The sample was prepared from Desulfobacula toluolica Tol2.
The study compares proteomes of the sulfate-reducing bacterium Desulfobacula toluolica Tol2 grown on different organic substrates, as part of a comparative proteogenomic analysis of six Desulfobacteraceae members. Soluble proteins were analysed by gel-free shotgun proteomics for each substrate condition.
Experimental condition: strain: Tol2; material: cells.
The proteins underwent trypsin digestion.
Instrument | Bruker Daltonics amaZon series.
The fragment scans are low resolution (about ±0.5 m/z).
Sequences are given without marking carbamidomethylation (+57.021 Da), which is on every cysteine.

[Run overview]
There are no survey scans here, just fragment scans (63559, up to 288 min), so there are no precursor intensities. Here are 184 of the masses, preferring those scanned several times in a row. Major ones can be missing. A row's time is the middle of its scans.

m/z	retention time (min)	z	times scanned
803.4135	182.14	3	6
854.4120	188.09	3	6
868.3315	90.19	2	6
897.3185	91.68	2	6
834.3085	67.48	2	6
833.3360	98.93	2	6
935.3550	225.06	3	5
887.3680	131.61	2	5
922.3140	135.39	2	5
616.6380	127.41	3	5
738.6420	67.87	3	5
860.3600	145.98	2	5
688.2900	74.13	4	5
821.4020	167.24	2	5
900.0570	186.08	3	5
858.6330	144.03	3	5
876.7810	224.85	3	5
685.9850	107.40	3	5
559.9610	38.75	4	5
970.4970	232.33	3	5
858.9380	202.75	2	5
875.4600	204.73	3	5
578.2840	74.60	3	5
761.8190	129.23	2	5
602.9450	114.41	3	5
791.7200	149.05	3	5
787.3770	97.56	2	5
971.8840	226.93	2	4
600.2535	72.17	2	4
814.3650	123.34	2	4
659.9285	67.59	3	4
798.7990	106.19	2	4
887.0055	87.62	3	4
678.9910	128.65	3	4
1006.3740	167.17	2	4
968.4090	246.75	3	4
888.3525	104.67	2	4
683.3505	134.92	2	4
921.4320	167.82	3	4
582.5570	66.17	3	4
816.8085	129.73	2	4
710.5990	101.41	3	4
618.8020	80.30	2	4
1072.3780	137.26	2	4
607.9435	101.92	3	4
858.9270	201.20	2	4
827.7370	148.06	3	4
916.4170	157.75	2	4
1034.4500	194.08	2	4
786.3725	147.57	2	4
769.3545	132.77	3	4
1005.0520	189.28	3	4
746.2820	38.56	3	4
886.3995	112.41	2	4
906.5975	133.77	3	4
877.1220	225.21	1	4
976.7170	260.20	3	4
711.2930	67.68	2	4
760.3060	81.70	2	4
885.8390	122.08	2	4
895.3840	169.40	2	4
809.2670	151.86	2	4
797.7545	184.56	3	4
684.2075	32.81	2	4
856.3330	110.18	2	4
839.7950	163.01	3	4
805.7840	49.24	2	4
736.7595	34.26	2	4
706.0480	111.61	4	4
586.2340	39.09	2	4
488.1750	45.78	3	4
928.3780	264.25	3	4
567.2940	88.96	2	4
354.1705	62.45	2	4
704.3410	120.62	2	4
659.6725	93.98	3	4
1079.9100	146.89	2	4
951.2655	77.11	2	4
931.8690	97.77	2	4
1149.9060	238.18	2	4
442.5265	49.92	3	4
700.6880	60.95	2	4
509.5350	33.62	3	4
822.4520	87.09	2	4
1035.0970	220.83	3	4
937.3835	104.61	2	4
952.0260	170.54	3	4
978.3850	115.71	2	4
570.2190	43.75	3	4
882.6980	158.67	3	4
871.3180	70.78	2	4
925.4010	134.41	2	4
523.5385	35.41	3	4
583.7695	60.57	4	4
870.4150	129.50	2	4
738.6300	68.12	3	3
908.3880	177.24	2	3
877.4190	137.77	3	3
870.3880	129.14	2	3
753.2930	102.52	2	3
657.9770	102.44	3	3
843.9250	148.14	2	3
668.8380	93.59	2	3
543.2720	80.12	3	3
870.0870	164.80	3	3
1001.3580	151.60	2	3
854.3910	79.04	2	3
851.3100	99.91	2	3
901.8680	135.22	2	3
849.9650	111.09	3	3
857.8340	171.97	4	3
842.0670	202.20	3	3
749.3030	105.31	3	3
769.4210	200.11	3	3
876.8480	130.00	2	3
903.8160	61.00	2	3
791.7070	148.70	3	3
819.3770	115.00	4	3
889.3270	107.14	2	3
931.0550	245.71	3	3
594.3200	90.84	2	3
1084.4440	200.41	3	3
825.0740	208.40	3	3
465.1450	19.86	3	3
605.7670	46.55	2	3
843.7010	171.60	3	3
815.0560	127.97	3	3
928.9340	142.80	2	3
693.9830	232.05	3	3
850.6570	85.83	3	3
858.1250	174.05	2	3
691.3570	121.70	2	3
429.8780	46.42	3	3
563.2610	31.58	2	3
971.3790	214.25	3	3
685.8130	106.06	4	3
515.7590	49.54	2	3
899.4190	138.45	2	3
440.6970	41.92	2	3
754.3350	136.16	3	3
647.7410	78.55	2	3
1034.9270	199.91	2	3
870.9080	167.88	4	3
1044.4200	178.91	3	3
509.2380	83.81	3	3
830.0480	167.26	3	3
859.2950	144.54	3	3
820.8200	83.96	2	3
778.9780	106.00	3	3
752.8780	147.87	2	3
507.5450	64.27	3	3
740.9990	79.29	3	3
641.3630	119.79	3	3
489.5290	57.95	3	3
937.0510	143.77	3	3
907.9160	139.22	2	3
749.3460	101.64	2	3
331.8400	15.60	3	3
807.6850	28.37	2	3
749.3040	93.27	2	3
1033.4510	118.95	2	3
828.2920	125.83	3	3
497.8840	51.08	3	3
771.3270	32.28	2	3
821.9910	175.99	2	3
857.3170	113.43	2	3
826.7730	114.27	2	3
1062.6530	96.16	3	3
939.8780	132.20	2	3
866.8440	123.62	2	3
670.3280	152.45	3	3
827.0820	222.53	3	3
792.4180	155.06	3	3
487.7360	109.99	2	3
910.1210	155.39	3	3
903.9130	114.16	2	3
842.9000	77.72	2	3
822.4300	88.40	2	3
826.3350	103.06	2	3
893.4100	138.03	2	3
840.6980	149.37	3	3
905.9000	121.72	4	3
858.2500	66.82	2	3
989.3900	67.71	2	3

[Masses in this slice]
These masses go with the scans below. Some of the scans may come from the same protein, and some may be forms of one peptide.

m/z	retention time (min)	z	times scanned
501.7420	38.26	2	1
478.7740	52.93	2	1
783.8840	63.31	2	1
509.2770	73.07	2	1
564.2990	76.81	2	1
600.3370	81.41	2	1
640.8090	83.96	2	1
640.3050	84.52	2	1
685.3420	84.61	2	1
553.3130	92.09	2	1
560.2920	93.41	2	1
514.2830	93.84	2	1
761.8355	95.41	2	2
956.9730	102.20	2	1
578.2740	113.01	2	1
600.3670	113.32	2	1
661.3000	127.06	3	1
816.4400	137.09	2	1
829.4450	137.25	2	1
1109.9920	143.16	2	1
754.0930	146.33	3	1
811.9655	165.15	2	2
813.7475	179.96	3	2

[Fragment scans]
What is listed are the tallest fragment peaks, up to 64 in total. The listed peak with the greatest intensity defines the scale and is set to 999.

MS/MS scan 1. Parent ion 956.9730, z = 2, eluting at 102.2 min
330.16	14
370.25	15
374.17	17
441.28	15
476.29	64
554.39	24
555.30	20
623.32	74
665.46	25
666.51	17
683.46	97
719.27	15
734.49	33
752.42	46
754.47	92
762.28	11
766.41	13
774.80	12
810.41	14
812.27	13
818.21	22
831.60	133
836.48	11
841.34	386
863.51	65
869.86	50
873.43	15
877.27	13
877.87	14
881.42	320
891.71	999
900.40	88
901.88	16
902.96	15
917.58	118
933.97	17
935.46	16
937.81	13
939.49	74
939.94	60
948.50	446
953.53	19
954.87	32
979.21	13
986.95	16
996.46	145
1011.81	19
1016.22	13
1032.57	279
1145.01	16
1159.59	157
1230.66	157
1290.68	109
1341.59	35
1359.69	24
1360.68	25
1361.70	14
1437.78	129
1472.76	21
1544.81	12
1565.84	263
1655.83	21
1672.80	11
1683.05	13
Labelled peaks: y4 (476.29), y5 +F (623.32), y6 +E (752.42), y7 +E (881.42), y8 +D (996.46), y9 +Y (1159.59), y10 +A (1230.66), y11 +E (1359.69), y12 +L (1472.76), b5 (554.39), b6 +E (683.46), b7 +A (754.47), b8 +Y (917.58), b9 +D (1032.57), b11 +EE (1290.68), b12 +F (1437.78), b13 +K (1565.84), b14²⁺ +D (841.34), y6-H2O (734.49), y7-H2O (863.51), y11-H2O (1341.59), b6-H2O (665.46), b15²⁺ or y15-H2O²⁺ (891.71), y15²⁺ or b8-NH3 (900.40), y11 isotope (1360.68)
Candidates, best first:
1) LKQALEAYDEEFKDTI, secure
Protein: ATP synthase subunit alpha (atpA, K0NGQ8)

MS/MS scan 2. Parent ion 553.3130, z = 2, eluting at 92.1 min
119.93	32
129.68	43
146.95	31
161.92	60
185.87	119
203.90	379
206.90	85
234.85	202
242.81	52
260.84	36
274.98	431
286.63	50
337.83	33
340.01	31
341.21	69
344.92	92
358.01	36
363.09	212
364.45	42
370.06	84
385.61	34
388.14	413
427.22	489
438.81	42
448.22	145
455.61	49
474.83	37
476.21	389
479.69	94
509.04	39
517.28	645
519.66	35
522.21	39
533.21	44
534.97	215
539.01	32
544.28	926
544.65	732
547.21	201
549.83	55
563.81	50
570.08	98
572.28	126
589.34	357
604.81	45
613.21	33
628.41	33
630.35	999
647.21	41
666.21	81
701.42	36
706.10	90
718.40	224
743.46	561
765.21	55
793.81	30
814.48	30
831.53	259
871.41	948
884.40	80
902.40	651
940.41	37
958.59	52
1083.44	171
Labelled peaks: y1 +K (146.95), y2 +G (203.90), y3 +A (274.98), y4 +I (388.14), y5 +E (517.28), y6 +L (630.35), y7 +L (743.46), y8 +Q (871.41), y9 +S (958.59), y9²⁺ (479.69), b2 +FS (234.85), b3 +Q (363.09), b4 +L (476.21), b5 +L (589.34), b6 +E (718.40), b7 +I (831.53), b8 +A (902.40), y4-H2O (370.06), y6-NH3 (613.21), y9-H2O (940.41), b3-H2O (344.92), b5-NH3 (572.28), b6-NH3 (701.42), b7-NH3 (814.48), b8-H2O (884.40), a2 (206.90), a4 (448.22), parent-H2O²⁺ (544.28)
Candidates, best first:
1) FSQLLEIAGK, secure
Protein: Elongation factor G (fusA2, K0N8C1)

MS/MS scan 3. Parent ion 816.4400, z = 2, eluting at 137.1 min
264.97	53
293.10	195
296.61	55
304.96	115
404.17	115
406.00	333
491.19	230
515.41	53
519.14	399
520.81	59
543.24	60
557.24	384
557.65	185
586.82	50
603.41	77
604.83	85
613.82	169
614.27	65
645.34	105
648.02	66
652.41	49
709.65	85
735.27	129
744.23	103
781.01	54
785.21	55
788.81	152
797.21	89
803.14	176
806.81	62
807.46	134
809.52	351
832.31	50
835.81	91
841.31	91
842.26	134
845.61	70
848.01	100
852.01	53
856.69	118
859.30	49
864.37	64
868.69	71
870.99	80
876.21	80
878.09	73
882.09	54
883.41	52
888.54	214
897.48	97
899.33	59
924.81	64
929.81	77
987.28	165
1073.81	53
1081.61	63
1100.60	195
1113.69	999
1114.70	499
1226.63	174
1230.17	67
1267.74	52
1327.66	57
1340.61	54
Labelled peaks: y3 +SAK (304.96), y4 +V (404.17), y6 +LQ (645.34), y8 +GW (888.54), y10 +PQ (1113.69), y10²⁺ (557.24), y11 +I (1226.63), y11²⁺ (613.82), y13²⁺ +EI (735.27), b2 +YE (293.10), b3 +I (406.00), b4 +I (519.14), b6 +PQ (744.23), b8 +GW (987.28), b9 +L (1100.60), b11 +QV (1327.66), y11-H2O²⁺ (604.83), a2 (264.97), a4 (491.19), parent-H2O²⁺ (807.46), y10 isotope (1114.70)
Candidates, best first:
1) YEIIPQGWLQVSAK, secure
Protein: TonB-dependent receptor (TOL2_C26740, K0NLE1)

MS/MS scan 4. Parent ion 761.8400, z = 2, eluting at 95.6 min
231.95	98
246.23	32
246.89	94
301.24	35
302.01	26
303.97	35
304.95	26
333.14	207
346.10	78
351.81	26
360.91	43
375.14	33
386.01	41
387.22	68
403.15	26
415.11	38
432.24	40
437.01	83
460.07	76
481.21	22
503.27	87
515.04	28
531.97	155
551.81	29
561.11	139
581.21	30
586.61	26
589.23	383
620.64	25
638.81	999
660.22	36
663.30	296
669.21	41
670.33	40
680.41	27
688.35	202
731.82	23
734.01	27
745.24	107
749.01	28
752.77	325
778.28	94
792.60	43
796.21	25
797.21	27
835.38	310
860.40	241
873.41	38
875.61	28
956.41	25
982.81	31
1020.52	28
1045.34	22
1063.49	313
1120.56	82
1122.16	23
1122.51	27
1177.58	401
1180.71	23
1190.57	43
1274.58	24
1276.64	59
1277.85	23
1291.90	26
Labelled peaks: y2 +GR (231.95), y3 +T (333.14), y5 +GL (503.27), y6 +C (663.30), y7 +D (778.28), y8 +G (835.38), y10 +PM (1063.49), y11 +G (1120.56), y11²⁺ (561.11), y12 +G (1177.58), y12²⁺ (589.23), y13 +V (1276.64), y13²⁺ (638.81), b2 +FV (246.89), b3 +V (346.10), b4 +G (403.15), b5 +G (460.07), b7 +PM (688.35), b8 +G (745.24), b9 +D (860.40), b10 +C (1020.52), b12 +GL (1190.57), y10-H2O (1045.34), a4 (375.14), a5 (432.24), parent-H2O²⁺ (752.77)
Candidates, best first:
1) FVVGGPMGDCGLTGR, secure
Protein: S-adenosylmethionine synthase (metK, K0NKX2)

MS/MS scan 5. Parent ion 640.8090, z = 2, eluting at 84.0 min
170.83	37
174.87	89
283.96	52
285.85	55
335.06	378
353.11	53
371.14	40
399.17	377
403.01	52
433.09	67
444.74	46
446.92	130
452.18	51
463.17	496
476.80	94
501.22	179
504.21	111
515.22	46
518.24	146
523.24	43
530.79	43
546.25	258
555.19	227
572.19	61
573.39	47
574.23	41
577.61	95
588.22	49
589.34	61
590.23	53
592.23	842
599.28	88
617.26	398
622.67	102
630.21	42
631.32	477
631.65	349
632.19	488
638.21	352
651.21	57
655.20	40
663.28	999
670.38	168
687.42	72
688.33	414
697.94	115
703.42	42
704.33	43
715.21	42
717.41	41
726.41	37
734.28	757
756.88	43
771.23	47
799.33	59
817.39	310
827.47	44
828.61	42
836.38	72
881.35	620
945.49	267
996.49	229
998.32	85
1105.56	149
Labelled peaks: y2 +CR (335.06), y3 +Q (463.17), y4 +E (592.23), y5 +A (663.28), y6 +A (734.28), y7 +F (881.35), y8 +D (996.49), y9²⁺ +I (555.19), b4 (399.17), b5 +F (546.25), b6 +A (617.26), b7 +A (688.33), b8 +E (817.39), b9 +Q (945.49), b10 +C (1105.56), b6-H2O (599.28), b7-H2O (670.38), b8-H2O (799.33), a4 (371.14), a5 (518.24), a6 (589.34), parent-H2O²⁺ (631.32), parent-NH3²⁺ (632.19)
Candidates, best first:
1) LGIDFAAEQCR as its M+1 isotope, secure
Protein: Methylenetetrahydrofolate reductase (metF3, K0NML3)

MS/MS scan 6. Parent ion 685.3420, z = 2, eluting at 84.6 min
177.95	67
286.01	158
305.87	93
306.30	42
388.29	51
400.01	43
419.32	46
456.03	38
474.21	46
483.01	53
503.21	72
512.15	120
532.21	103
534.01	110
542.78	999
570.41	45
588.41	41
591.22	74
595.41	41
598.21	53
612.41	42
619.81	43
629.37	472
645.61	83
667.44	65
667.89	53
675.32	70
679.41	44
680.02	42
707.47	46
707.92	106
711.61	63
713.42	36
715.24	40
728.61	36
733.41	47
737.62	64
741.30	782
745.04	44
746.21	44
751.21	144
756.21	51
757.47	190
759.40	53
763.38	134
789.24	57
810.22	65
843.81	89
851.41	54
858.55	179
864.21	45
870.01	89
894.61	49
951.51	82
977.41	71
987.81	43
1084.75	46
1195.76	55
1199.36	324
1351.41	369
Labelled peaks: y2 +MR (305.87), y3 +L (419.32), y4 +I (532.21), y5 +P (629.37), y6 +Q (757.47), y7 +T (858.55), y9²⁺ +PE (542.78), y10 +D (1199.36), b3 +LGD (286.01), b5 +PE (512.15), b7 +TQ (741.30), b9 +PI (951.51), y5-NH3 (612.41), y9-H2O²⁺ (534.01), b6-H2O (595.41)
Candidates, best first:
1) LGDPETQPILMR, secure
Protein: Multifunctional fusion protein (purD, K0NE88)

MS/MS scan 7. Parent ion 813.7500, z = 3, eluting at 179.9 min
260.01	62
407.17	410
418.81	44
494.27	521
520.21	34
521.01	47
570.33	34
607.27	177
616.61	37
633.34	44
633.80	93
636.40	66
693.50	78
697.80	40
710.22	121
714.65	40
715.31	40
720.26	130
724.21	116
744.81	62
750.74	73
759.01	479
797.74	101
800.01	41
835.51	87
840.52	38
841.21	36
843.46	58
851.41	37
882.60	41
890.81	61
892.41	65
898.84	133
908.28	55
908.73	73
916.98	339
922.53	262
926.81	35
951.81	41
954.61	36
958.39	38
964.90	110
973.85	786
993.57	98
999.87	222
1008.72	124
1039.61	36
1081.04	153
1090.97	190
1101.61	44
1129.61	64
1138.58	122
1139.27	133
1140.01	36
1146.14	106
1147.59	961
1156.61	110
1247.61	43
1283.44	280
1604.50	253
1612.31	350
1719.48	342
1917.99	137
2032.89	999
Labelled peaks: y2 +IK (260.01), y3 +F (407.17), y4 +S (494.27), y5 +I (607.27), y6 +L (720.26), y7 +D (835.51), y8 +S (922.53), y9 +A (993.57), y10 +Y (1156.61), y16²⁺ (926.81), b7 (724.21), b12 (1283.44), b14²⁺ +YA (759.01), b15 +S (1604.50), b16 +D (1719.48), b17²⁺ +L (916.98), b18²⁺ +I (973.85), b19 +S (2032.89), b20²⁺ +F (1090.97), b12-H2O²⁺ (633.34), b13-H2O²⁺ (714.65), b16-H2O²⁺ (851.41), b18-H2O²⁺ or b18-NH3²⁺ (964.90)
Candidates, best first:
1) TDDAALHPDSFLYASDLISFIK, secure
Protein: Methylenetetrahydrofolate reductase (metF3, K0NML3)

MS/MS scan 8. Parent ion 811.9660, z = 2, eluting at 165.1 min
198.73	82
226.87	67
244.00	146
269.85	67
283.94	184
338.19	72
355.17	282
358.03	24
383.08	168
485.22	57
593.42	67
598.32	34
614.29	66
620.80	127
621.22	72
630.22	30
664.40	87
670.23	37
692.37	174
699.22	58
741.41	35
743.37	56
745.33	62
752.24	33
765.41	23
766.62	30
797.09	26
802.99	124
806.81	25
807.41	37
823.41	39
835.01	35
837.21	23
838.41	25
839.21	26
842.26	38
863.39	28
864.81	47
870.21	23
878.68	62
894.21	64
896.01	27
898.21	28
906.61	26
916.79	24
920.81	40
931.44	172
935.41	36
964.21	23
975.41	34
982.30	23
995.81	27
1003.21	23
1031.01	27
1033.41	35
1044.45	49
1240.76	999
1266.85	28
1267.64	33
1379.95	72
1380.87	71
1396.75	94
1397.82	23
Labelled peaks: y2 +PK (244.00), y4 +QI (485.22), y5 +E (614.29), y6 +M (745.33), y7 +W (931.44), y8 +I (1044.45), y10 +PV (1240.76), y10²⁺ (620.80), y12 +GV (1396.75), b3 +ILG (283.94), b4 +V (383.08), b7 +PVI (692.37), b8 +W (878.68), a4 (355.17), a7 (664.40), parent-H2O²⁺ (802.99), y12 isotope (1397.82)
Candidates, best first:
1) ILGVPVIWMEQIPK, secure
Protein: Isochorismatase hydrolase (TOL2_C23600, K0NH12)

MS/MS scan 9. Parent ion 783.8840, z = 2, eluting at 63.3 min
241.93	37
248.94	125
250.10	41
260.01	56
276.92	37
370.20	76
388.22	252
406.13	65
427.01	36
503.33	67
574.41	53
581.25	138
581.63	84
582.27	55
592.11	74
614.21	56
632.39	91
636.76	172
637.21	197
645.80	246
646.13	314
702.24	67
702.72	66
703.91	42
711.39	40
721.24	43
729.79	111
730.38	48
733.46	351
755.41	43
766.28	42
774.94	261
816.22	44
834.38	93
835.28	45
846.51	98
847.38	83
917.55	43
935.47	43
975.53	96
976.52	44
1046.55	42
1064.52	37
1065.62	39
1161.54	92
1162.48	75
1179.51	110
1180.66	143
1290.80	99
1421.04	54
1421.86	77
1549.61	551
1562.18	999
Labelled peaks: y4 (503.33), y5 +E (632.39), y6 +T (733.46), y7 +I (846.51), y8 +E (975.53), y10²⁺ +GE (581.25), y11 +E (1290.80), y11²⁺ (646.13), b3 +YLE (406.13), b6 +GEE (721.24), b7 +I (834.38), b8 +T (935.47), b9 +E (1064.52), b10 +D (1179.51), y3-H2O (370.20), y11-H2O²⁺ (636.76), b5-H2O (574.41), b8-H2O (917.55), b9-H2O (1046.55), b3-H2O or y3 (388.22), y10 or b10-H2O (1161.54), parent-H2O²⁺ (774.94), b7 isotope (835.28), y8 isotope (976.52)
Candidates, best first:
1) YLEGEEITEDKLK, secure
Protein: Elongation factor G (fusA2, K0N8C1)

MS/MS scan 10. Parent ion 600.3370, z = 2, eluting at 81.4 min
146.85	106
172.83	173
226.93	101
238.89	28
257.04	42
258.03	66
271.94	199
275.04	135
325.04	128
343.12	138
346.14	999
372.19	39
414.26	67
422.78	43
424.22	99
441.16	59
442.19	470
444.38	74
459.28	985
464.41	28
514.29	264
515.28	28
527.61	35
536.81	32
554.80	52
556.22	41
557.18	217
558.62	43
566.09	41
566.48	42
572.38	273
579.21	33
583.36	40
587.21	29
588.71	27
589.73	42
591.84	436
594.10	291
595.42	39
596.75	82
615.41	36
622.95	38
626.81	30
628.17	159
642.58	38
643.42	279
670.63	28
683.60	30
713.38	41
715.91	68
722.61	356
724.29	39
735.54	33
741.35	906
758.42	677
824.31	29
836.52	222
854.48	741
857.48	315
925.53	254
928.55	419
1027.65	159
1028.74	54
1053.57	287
Labelled peaks: y2 +QK (275.04), y3 +A (346.14), y4 +I (459.28), y5 +I (572.38), y6 +A (643.42), y7 +D (758.42), y8 +V (857.48), y9 +A (928.55), y10 +V (1027.65), y10²⁺ (514.29), b4 (343.12), b5 +V (442.19), b6 +D (557.18), b7 +A (628.17), b8 +I (741.35), b9 +I (854.48), b10 +A (925.53), b11 +Q (1053.57), y2-NH3 (258.03), b4-H2O (325.04), b5-H2O (424.22), b9-H2O (836.52), a5 (414.26), a8 (713.38), y10 isotope (1028.74)
Candidates, best first:
1) TAVAVDAIIAQK, secure
Protein: ATP synthase subunit alpha (atpA, K0NGQ8)

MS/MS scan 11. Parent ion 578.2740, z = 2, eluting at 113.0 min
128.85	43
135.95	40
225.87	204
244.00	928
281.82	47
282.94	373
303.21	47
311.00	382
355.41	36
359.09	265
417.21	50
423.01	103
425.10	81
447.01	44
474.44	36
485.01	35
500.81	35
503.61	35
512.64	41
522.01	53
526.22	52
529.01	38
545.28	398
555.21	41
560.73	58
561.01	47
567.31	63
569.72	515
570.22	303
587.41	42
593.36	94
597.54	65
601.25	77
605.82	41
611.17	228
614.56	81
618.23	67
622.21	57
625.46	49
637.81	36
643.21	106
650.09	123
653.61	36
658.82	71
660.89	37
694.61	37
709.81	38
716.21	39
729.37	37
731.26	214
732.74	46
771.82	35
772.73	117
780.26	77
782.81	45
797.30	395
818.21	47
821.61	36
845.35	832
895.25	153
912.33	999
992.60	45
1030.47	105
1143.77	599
Labelled peaks: y2 +PK (244.00), y3 +D (359.09), y4 +W (545.28), y5 +W (731.26), y6 +N (845.35), y6²⁺ (423.01), b2 +YF (311.00), b3 +N (425.10), b4 +W (611.17), b5 +W (797.30), b6 +D (912.33), b5-NH3 (780.26), b6-NH3 (895.25), a2 (282.94), parent-NH3²⁺ (570.22)
Candidates, best first:
1) YFNWWDPK, secure
Protein: Predicted molybdopterin oxidoreductase, iron-sulfur cluster-binding subunit (TOL2_C18930, K0N831)

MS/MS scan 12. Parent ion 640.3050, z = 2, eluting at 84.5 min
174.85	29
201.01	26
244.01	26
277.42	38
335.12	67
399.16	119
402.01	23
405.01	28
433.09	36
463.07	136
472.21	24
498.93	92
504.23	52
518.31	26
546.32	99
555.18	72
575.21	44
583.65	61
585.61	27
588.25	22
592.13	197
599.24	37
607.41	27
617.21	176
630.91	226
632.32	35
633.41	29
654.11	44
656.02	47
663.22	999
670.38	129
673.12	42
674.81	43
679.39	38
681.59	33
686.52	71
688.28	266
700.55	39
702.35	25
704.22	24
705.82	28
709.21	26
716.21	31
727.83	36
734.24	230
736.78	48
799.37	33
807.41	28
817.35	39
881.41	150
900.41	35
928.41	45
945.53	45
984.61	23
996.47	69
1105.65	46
Labelled peaks: y2 +CR (335.12), y3 +Q (463.07), y4 +E (592.13), y5 +A (663.22), y6 +A (734.24), y7 +F (881.41), y8 +D (996.47), y8²⁺ (498.93), b4 (399.16), b5 +F (546.32), b6 +A (617.21), b7 +A (688.28), b8 +E (817.35), b9 +Q (945.53), y6-H2O (716.21), b6-H2O (599.24), b7-H2O (670.38), b8-H2O (799.37), b9-NH3 (928.41), parent-H2O²⁺ (630.91)
Candidates, best first:
1) LGIDFAAEQCR, secure
Protein: Methylenetetrahydrofolate reductase (metF3, K0NML3)

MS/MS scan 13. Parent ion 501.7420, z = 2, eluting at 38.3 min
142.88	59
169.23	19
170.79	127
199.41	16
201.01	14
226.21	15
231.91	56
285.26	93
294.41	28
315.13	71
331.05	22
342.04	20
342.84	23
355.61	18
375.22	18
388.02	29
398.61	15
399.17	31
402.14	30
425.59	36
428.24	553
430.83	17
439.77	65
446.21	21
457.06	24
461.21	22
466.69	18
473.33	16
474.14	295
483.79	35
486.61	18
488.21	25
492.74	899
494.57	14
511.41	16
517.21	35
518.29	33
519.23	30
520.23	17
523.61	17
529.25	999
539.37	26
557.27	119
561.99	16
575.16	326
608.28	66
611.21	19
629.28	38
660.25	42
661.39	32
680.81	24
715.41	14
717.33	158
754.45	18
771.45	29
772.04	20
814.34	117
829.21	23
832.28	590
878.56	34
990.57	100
Labelled peaks: y3 +VGR (331.05), y4 +P (428.24), y5 +T (529.25), y6 +M (660.25), y7 +G (717.33), y8 +D (832.28), b5 (474.14), b6 +T (575.16), y8-H2O (814.34), b6-H2O (557.27), a4 (315.13), a5 (446.21), parent-H2O²⁺ (492.74)
Candidates, best first:
1) AVDGMTPVGR, secure
Protein: ATP synthase subunit alpha (atpA, K0NGQ8)

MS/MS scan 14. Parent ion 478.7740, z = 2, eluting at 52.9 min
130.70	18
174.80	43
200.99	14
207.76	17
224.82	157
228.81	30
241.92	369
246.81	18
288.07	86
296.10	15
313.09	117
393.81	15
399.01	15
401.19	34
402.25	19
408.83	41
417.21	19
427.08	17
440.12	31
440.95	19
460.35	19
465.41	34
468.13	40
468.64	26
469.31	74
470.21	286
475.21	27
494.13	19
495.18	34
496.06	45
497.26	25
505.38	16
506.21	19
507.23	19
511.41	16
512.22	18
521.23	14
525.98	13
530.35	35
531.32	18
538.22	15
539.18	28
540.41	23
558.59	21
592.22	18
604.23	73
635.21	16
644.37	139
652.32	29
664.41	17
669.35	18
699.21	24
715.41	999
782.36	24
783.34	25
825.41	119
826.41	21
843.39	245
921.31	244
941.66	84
Labelled peaks: y2 +LR (288.07), y3 +I (401.19), y4 +E (530.35), y5 +N (644.37), y6 +A (715.41), y7 +Q (843.39), b2 +IQ (241.92), b3 +A (313.09), b7 (782.36), y7-H2O (825.41), b2-NH3 (224.82), b5-NH3 (539.18), b6-NH3 (652.32)
Candidates, best first:
1) IQANEILR, secure
Protein: ATP-dependent Clp protease proteolytic subunit (clpP, K0NCP2)

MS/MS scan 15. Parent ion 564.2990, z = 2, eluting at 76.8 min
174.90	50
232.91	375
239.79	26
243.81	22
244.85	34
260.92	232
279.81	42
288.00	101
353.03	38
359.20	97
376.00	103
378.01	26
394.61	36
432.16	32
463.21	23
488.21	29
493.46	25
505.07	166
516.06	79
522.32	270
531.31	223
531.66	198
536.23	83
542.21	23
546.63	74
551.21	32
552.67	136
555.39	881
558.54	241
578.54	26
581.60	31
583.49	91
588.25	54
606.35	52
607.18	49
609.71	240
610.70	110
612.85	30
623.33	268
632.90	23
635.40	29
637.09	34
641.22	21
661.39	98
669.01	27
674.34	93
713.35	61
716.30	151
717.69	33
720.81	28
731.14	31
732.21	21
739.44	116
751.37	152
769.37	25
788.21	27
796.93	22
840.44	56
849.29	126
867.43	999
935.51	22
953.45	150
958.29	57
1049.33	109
Labelled peaks: y1 +R (174.90), y2 +I (288.00), y3 +A (359.20), y4 +Y (522.32), y5 +T (623.33), y7 +DE (867.43), b2 +FI (260.92), b3 +D (376.00), b4 +E (505.07), b6 +TY (769.37), b7 +A (840.44), b8 +I (953.45), y7-H2O (849.29), b5-H2O (588.25), b6-H2O (751.37), b8-H2O (935.51), a2 (232.91), parent-H2O²⁺ (555.39)
Candidates, best first:
1) FIDETYAIR, secure
Protein: Uncharacterized protein possibly related to zinc-resistance (TOL2_C08940, K0NJM2)

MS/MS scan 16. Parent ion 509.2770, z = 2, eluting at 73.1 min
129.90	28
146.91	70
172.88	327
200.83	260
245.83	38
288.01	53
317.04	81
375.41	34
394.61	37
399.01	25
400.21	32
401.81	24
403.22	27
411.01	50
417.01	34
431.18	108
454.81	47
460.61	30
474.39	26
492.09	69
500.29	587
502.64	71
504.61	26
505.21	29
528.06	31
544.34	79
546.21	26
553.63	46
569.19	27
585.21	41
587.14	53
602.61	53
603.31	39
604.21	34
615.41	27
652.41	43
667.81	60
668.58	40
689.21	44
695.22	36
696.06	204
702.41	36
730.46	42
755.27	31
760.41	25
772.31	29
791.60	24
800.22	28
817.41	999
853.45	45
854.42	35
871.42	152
Labelled peaks: y1 +K (146.91), y3 +AV (317.04), y4 +N (431.18), y5 +L (544.34), y6 +A (615.41), y8 +SD (817.41), b2 +SI (200.83), b3 +S (288.01), b4 +D (403.22), b6 +AL (587.14), b8 +NA (772.31), b9 +V (871.42), b6-H2O (569.19), b8-NH3 (755.27), b9-H2O (853.45), a2 (172.88), parent-H2O²⁺ (500.29)
Candidates, best first:
1) SISDALNAVK, secure
Protein: Predicted ABC-type molybdate/tungstate transporter, periplasmic substrate binding protein (TOL2_C08620, K0NE07)

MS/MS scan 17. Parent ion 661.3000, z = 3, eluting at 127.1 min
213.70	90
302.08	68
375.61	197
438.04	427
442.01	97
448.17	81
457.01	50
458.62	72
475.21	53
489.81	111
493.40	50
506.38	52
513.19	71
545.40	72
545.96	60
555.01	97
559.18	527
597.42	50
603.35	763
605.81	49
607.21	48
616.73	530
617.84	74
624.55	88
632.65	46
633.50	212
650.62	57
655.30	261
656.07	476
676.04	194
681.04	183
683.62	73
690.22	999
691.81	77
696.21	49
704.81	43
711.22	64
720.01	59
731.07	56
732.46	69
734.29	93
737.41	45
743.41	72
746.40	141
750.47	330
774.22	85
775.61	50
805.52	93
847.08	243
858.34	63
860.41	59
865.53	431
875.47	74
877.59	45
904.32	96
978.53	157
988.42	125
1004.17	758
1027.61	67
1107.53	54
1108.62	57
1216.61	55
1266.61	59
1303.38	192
Labelled peaks: y4 (506.38), y5 +P (603.35), y6 +F (750.47), y6²⁺ (375.61), y7 +D (865.53), y8 +I (978.53), y8²⁺ (489.81), y9 +E (1107.53), b7 (875.47), b7²⁺ (438.04), b8 +E (1004.17), b9²⁺ +I (559.18), b10²⁺ +D (616.73), b11²⁺ +F (690.22), b13²⁺ +PA (774.22), b15²⁺ +FI (904.32), y9-H2O²⁺ (545.40), b7-NH3 (858.34), parent-H2O³⁺ (655.30)
Candidates, best first:
1) CSDRCPVEIDFPAFIR, secure
Protein: Putative oxidoreductase (TOL2_C11570, K0NE92)

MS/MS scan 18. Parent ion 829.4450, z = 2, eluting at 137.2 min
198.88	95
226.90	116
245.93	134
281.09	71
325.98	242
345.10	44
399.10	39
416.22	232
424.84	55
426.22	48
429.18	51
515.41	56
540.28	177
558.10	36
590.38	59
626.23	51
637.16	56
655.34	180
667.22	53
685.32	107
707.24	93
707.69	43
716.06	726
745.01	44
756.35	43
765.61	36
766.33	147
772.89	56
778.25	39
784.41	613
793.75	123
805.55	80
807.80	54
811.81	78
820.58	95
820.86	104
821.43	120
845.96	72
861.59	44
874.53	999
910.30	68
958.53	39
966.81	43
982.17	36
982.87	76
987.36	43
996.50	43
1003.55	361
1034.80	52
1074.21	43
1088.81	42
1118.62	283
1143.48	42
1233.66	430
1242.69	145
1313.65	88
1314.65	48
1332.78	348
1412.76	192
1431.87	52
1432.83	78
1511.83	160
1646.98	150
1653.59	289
Labelled peaks: y2 +VK (245.93), y3 +V (345.10), y4 +A (416.22), y5 +V (515.41), y8 +PDF (874.53), y9 +E (1003.55), y10 +D (1118.62), y11 +D (1233.66), y12 +V (1332.78), y13 +V (1431.87), y13²⁺ (716.06), y14²⁺ +L (772.89), b2 +IL (226.90), b3 +V (325.98), b5 +VD (540.28), b6 +D (655.34), b7 +E (784.41), b9 +PD (996.50), b10 +F (1143.48), b11 +V (1242.69), b12 +A (1313.65), b13 +V (1412.76), b14 +V (1511.83), b6-H2O (637.16), b7-H2O (766.33), parent-H2O²⁺ (820.58), parent-NH3²⁺ (821.43)
Candidates, best first:
1) ILVVDDEPDFVAVVK, secure
Protein: Two component system response regulator (TOL2_C42230, K0NCT6)

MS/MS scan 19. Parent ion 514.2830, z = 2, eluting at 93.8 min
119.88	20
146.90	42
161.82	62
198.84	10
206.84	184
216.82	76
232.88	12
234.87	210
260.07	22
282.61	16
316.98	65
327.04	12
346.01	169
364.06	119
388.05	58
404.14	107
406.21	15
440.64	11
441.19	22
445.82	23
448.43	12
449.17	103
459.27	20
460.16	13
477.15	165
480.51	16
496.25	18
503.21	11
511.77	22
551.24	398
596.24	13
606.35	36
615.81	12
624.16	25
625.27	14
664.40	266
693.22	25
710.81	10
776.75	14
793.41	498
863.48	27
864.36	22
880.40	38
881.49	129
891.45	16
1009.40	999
Labelled peaks: y1 +K (146.90), y2 +L (260.07), y4 +SG (404.14), y5 +F (551.24), y6 +I (664.40), y7 +E (793.41), y8 +S (880.40), b2 +FS (234.87), b3 +E (364.06), b4 +I (477.15), b5 +F (624.16), b8 +SGL (881.49), b3-H2O (346.01), b5-H2O (606.35), b6-H2O (693.22), a4 (449.17), b5 isotope (625.27)
Candidates, best first:
1) FSEIFSGLK, secure
Protein: ATP synthase subunit alpha (atpA, K0NGQ8)

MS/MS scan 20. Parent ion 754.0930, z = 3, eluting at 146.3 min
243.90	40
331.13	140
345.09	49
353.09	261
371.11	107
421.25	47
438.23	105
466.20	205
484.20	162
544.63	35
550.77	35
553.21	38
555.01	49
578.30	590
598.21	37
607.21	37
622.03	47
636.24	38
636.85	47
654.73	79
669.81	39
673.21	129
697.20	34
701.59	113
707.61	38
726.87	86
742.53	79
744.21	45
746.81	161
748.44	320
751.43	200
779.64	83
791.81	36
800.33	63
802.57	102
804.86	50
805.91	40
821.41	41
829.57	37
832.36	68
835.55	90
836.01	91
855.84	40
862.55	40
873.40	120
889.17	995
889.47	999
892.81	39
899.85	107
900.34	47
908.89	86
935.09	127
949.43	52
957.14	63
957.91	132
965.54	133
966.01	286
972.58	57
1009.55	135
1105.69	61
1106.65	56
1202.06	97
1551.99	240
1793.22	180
Labelled peaks: y3 +SPK (331.13), y8 (862.55), y11²⁺ +PPV (578.30), y15²⁺ (804.86), y17²⁺ +PA (889.47), b3 +EIQ (371.11), b4 +I (484.20), b10 (1105.69), b16²⁺ (873.40), b17²⁺ +A (908.89), b18²⁺ +I (966.01), b3-H2O (353.09), b4-H2O (466.20), b17-H2O²⁺ (899.85), y19²⁺ or b19²⁺ (1009.55), parent-H2O³⁺ (748.44)
Candidates, best first:
1) EIQIPAPKPMPPVISFAISPK, secure
Protein: Elongation factor G (fusA2, K0N8C1)

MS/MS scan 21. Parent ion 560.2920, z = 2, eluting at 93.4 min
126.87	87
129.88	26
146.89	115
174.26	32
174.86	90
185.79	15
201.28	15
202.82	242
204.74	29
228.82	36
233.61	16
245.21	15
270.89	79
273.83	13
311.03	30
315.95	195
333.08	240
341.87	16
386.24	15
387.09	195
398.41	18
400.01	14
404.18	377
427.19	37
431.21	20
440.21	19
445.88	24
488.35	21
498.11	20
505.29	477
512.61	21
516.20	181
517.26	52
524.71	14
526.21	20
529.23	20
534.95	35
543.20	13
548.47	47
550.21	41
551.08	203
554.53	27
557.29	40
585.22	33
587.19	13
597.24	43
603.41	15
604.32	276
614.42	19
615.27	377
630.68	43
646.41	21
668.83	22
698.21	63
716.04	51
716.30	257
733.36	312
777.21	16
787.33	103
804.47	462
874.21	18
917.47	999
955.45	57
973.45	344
Labelled peaks: y1 +K (146.89), y2 +W (333.08), y3 +A (404.18), y4 +T (505.29), y5 +V (604.32), y6 +E (733.36), y7 +A (804.47), y8 +L (917.47), b4 (387.09), b5 +E (516.20), b6 +V (615.27), b7 +T (716.30), b8 +A (787.33), b9 +W (973.45), b5-H2O (498.11), b6-H2O (597.24), b7-H2O (698.21), b9-H2O (955.45), parent-H2O²⁺ (551.08), b5 isotope (517.26)
Candidates, best first:
1) AMLAEVTAWK, secure
Protein: Conserved uncharacterized protein (TOL2_C00290, K0N202)

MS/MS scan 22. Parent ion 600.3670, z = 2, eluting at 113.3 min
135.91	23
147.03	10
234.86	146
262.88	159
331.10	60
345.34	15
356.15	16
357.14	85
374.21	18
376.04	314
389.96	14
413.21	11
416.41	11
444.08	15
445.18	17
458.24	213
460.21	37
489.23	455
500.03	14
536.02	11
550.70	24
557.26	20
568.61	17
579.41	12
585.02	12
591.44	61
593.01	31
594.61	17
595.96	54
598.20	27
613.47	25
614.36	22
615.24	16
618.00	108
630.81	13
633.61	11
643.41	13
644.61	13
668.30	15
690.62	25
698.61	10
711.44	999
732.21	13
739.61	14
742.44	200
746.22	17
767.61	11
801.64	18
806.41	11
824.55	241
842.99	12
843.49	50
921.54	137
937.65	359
Labelled peaks: y3 +PLK (357.14), y4 +T (458.24), y7 +PGV (711.44), y8 +L (824.55), y9 +I (937.65), y10²⁺ +Y (550.70), b2 +VY (262.88), b3 +I (376.04), b4 +L (489.23), b7 +PGV (742.44), b8 +T (843.49), y9-H2O²⁺ (460.21), a2 (234.86), parent-H2O²⁺ (591.44), immonium Y (135.91)
Candidates, best first:
1) VYILPGVTPLK, secure
Protein: Methylenetetrahydrofolate reductase (TOL2_C42200, K0NLC2)

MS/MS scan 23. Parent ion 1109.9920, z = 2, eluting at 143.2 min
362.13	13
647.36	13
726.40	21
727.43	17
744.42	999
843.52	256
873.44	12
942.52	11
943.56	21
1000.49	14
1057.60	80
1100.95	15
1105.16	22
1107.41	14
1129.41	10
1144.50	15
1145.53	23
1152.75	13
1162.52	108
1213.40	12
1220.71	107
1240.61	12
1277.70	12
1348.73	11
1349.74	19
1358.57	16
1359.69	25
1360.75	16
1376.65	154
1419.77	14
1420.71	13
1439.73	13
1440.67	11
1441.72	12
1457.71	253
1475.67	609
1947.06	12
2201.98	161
Labelled peaks: y6 (647.36), y7 +P (744.42), y8 +V (843.52), y10 +DV (1057.60), y11 +Y (1220.71), b10 (1162.52), b12 +DV (1376.65), b13 +V (1475.67), y7-H2O (726.40), b10-H2O (1144.50), b10-NH3 (1145.53), b12-H2O (1358.57), b12-NH3 (1359.69), b13-H2O (1457.71), b12-NH3 isotope (1360.75)
Candidates, best first:
1) GTFSMEFAQYDVVPGDLSQK, probable
Protein: Elongation factor G (fusA2, K0N8C1)

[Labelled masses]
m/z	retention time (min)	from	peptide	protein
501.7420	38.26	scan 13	AVDGMTPVGR	atpA
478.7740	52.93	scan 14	IQANEILR	clpP
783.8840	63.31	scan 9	YLEGEEITEDKLK	fusA2
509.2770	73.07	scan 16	SISDALNAVK	Predicted ABC-type molybdate/tungstate transporter, periplasmic substrate binding protein (K0NE07)
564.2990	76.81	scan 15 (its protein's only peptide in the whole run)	FIDETYAIR	Uncharacterized protein possibly related to zinc-resistance (K0NJM2) (rests on one peptide)
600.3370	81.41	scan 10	TAVAVDAIIAQK	atpA
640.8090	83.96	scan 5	LGIDFAAEQCR as its M+1 isotope	metF3
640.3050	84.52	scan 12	LGIDFAAEQCR	metF3
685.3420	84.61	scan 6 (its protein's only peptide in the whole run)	LGDPETQPILMR	purD (rests on one peptide)
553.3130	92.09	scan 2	FSQLLEIAGK	fusA2
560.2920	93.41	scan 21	AMLAEVTAWK	Conserved uncharacterized protein (K0N202)
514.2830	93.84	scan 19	FSEIFSGLK	atpA
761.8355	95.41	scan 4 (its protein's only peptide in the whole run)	FVVGGPMGDCGLTGR	metK (rests on one peptide)
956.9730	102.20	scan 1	LKQALEAYDEEFKDTI	atpA
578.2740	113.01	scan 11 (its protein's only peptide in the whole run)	YFNWWDPK	Predicted molybdopterin oxidoreductase, iron-sulfur cluster-binding subunit (K0N831) (rests on one peptide)
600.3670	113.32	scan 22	VYILPGVTPLK	Methylenetetrahydrofolate reductase (K0NLC2)
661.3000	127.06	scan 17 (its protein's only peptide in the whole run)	CSDRCPVEIDFPAFIR	Putative oxidoreductase (K0NE92) (rests on one peptide)
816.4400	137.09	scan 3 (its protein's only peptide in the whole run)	YEIIPQGWLQVSAK	TonB-dependent receptor (K0NLE1) (rests on one peptide)
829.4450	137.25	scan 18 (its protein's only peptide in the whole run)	ILVVDDEPDFVAVVK	Two component system response regulator (K0NCT6) (rests on one peptide)
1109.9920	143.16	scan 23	GTFSMEFAQYDVVPGDLSQK	fusA2
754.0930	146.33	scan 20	EIQIPAPKPMPPVISFAISPK	fusA2
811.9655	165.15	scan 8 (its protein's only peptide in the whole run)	ILGVPVIWMEQIPK	Isochorismatase hydrolase (K0NH12) (rests on one peptide)
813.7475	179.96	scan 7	TDDAALHPDSFLYASDLISFIK	metF3

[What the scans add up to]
- Scans 1, 10, 13 and 19: 4 peptides of ATP synthase subunit alpha (atpA, K0NGQ8). These scans cover residues 152-161, 176-187, 468-476 and 489-504 of its 504 residues.
- Scans 2, 9, 20 and 23: 4 peptides of Elongation factor G (fusA2, K0N8C1). These scans cover residues 225-237, 346-355, 388-408 and 659-678 of its 691 residues.
- Scans 5, 7 and 12: 2 peptides of Methylenetetrahydrofolate reductase (metF3, K0NML3). These scans cover residues 113-134 and 247-257 of its 291 residues.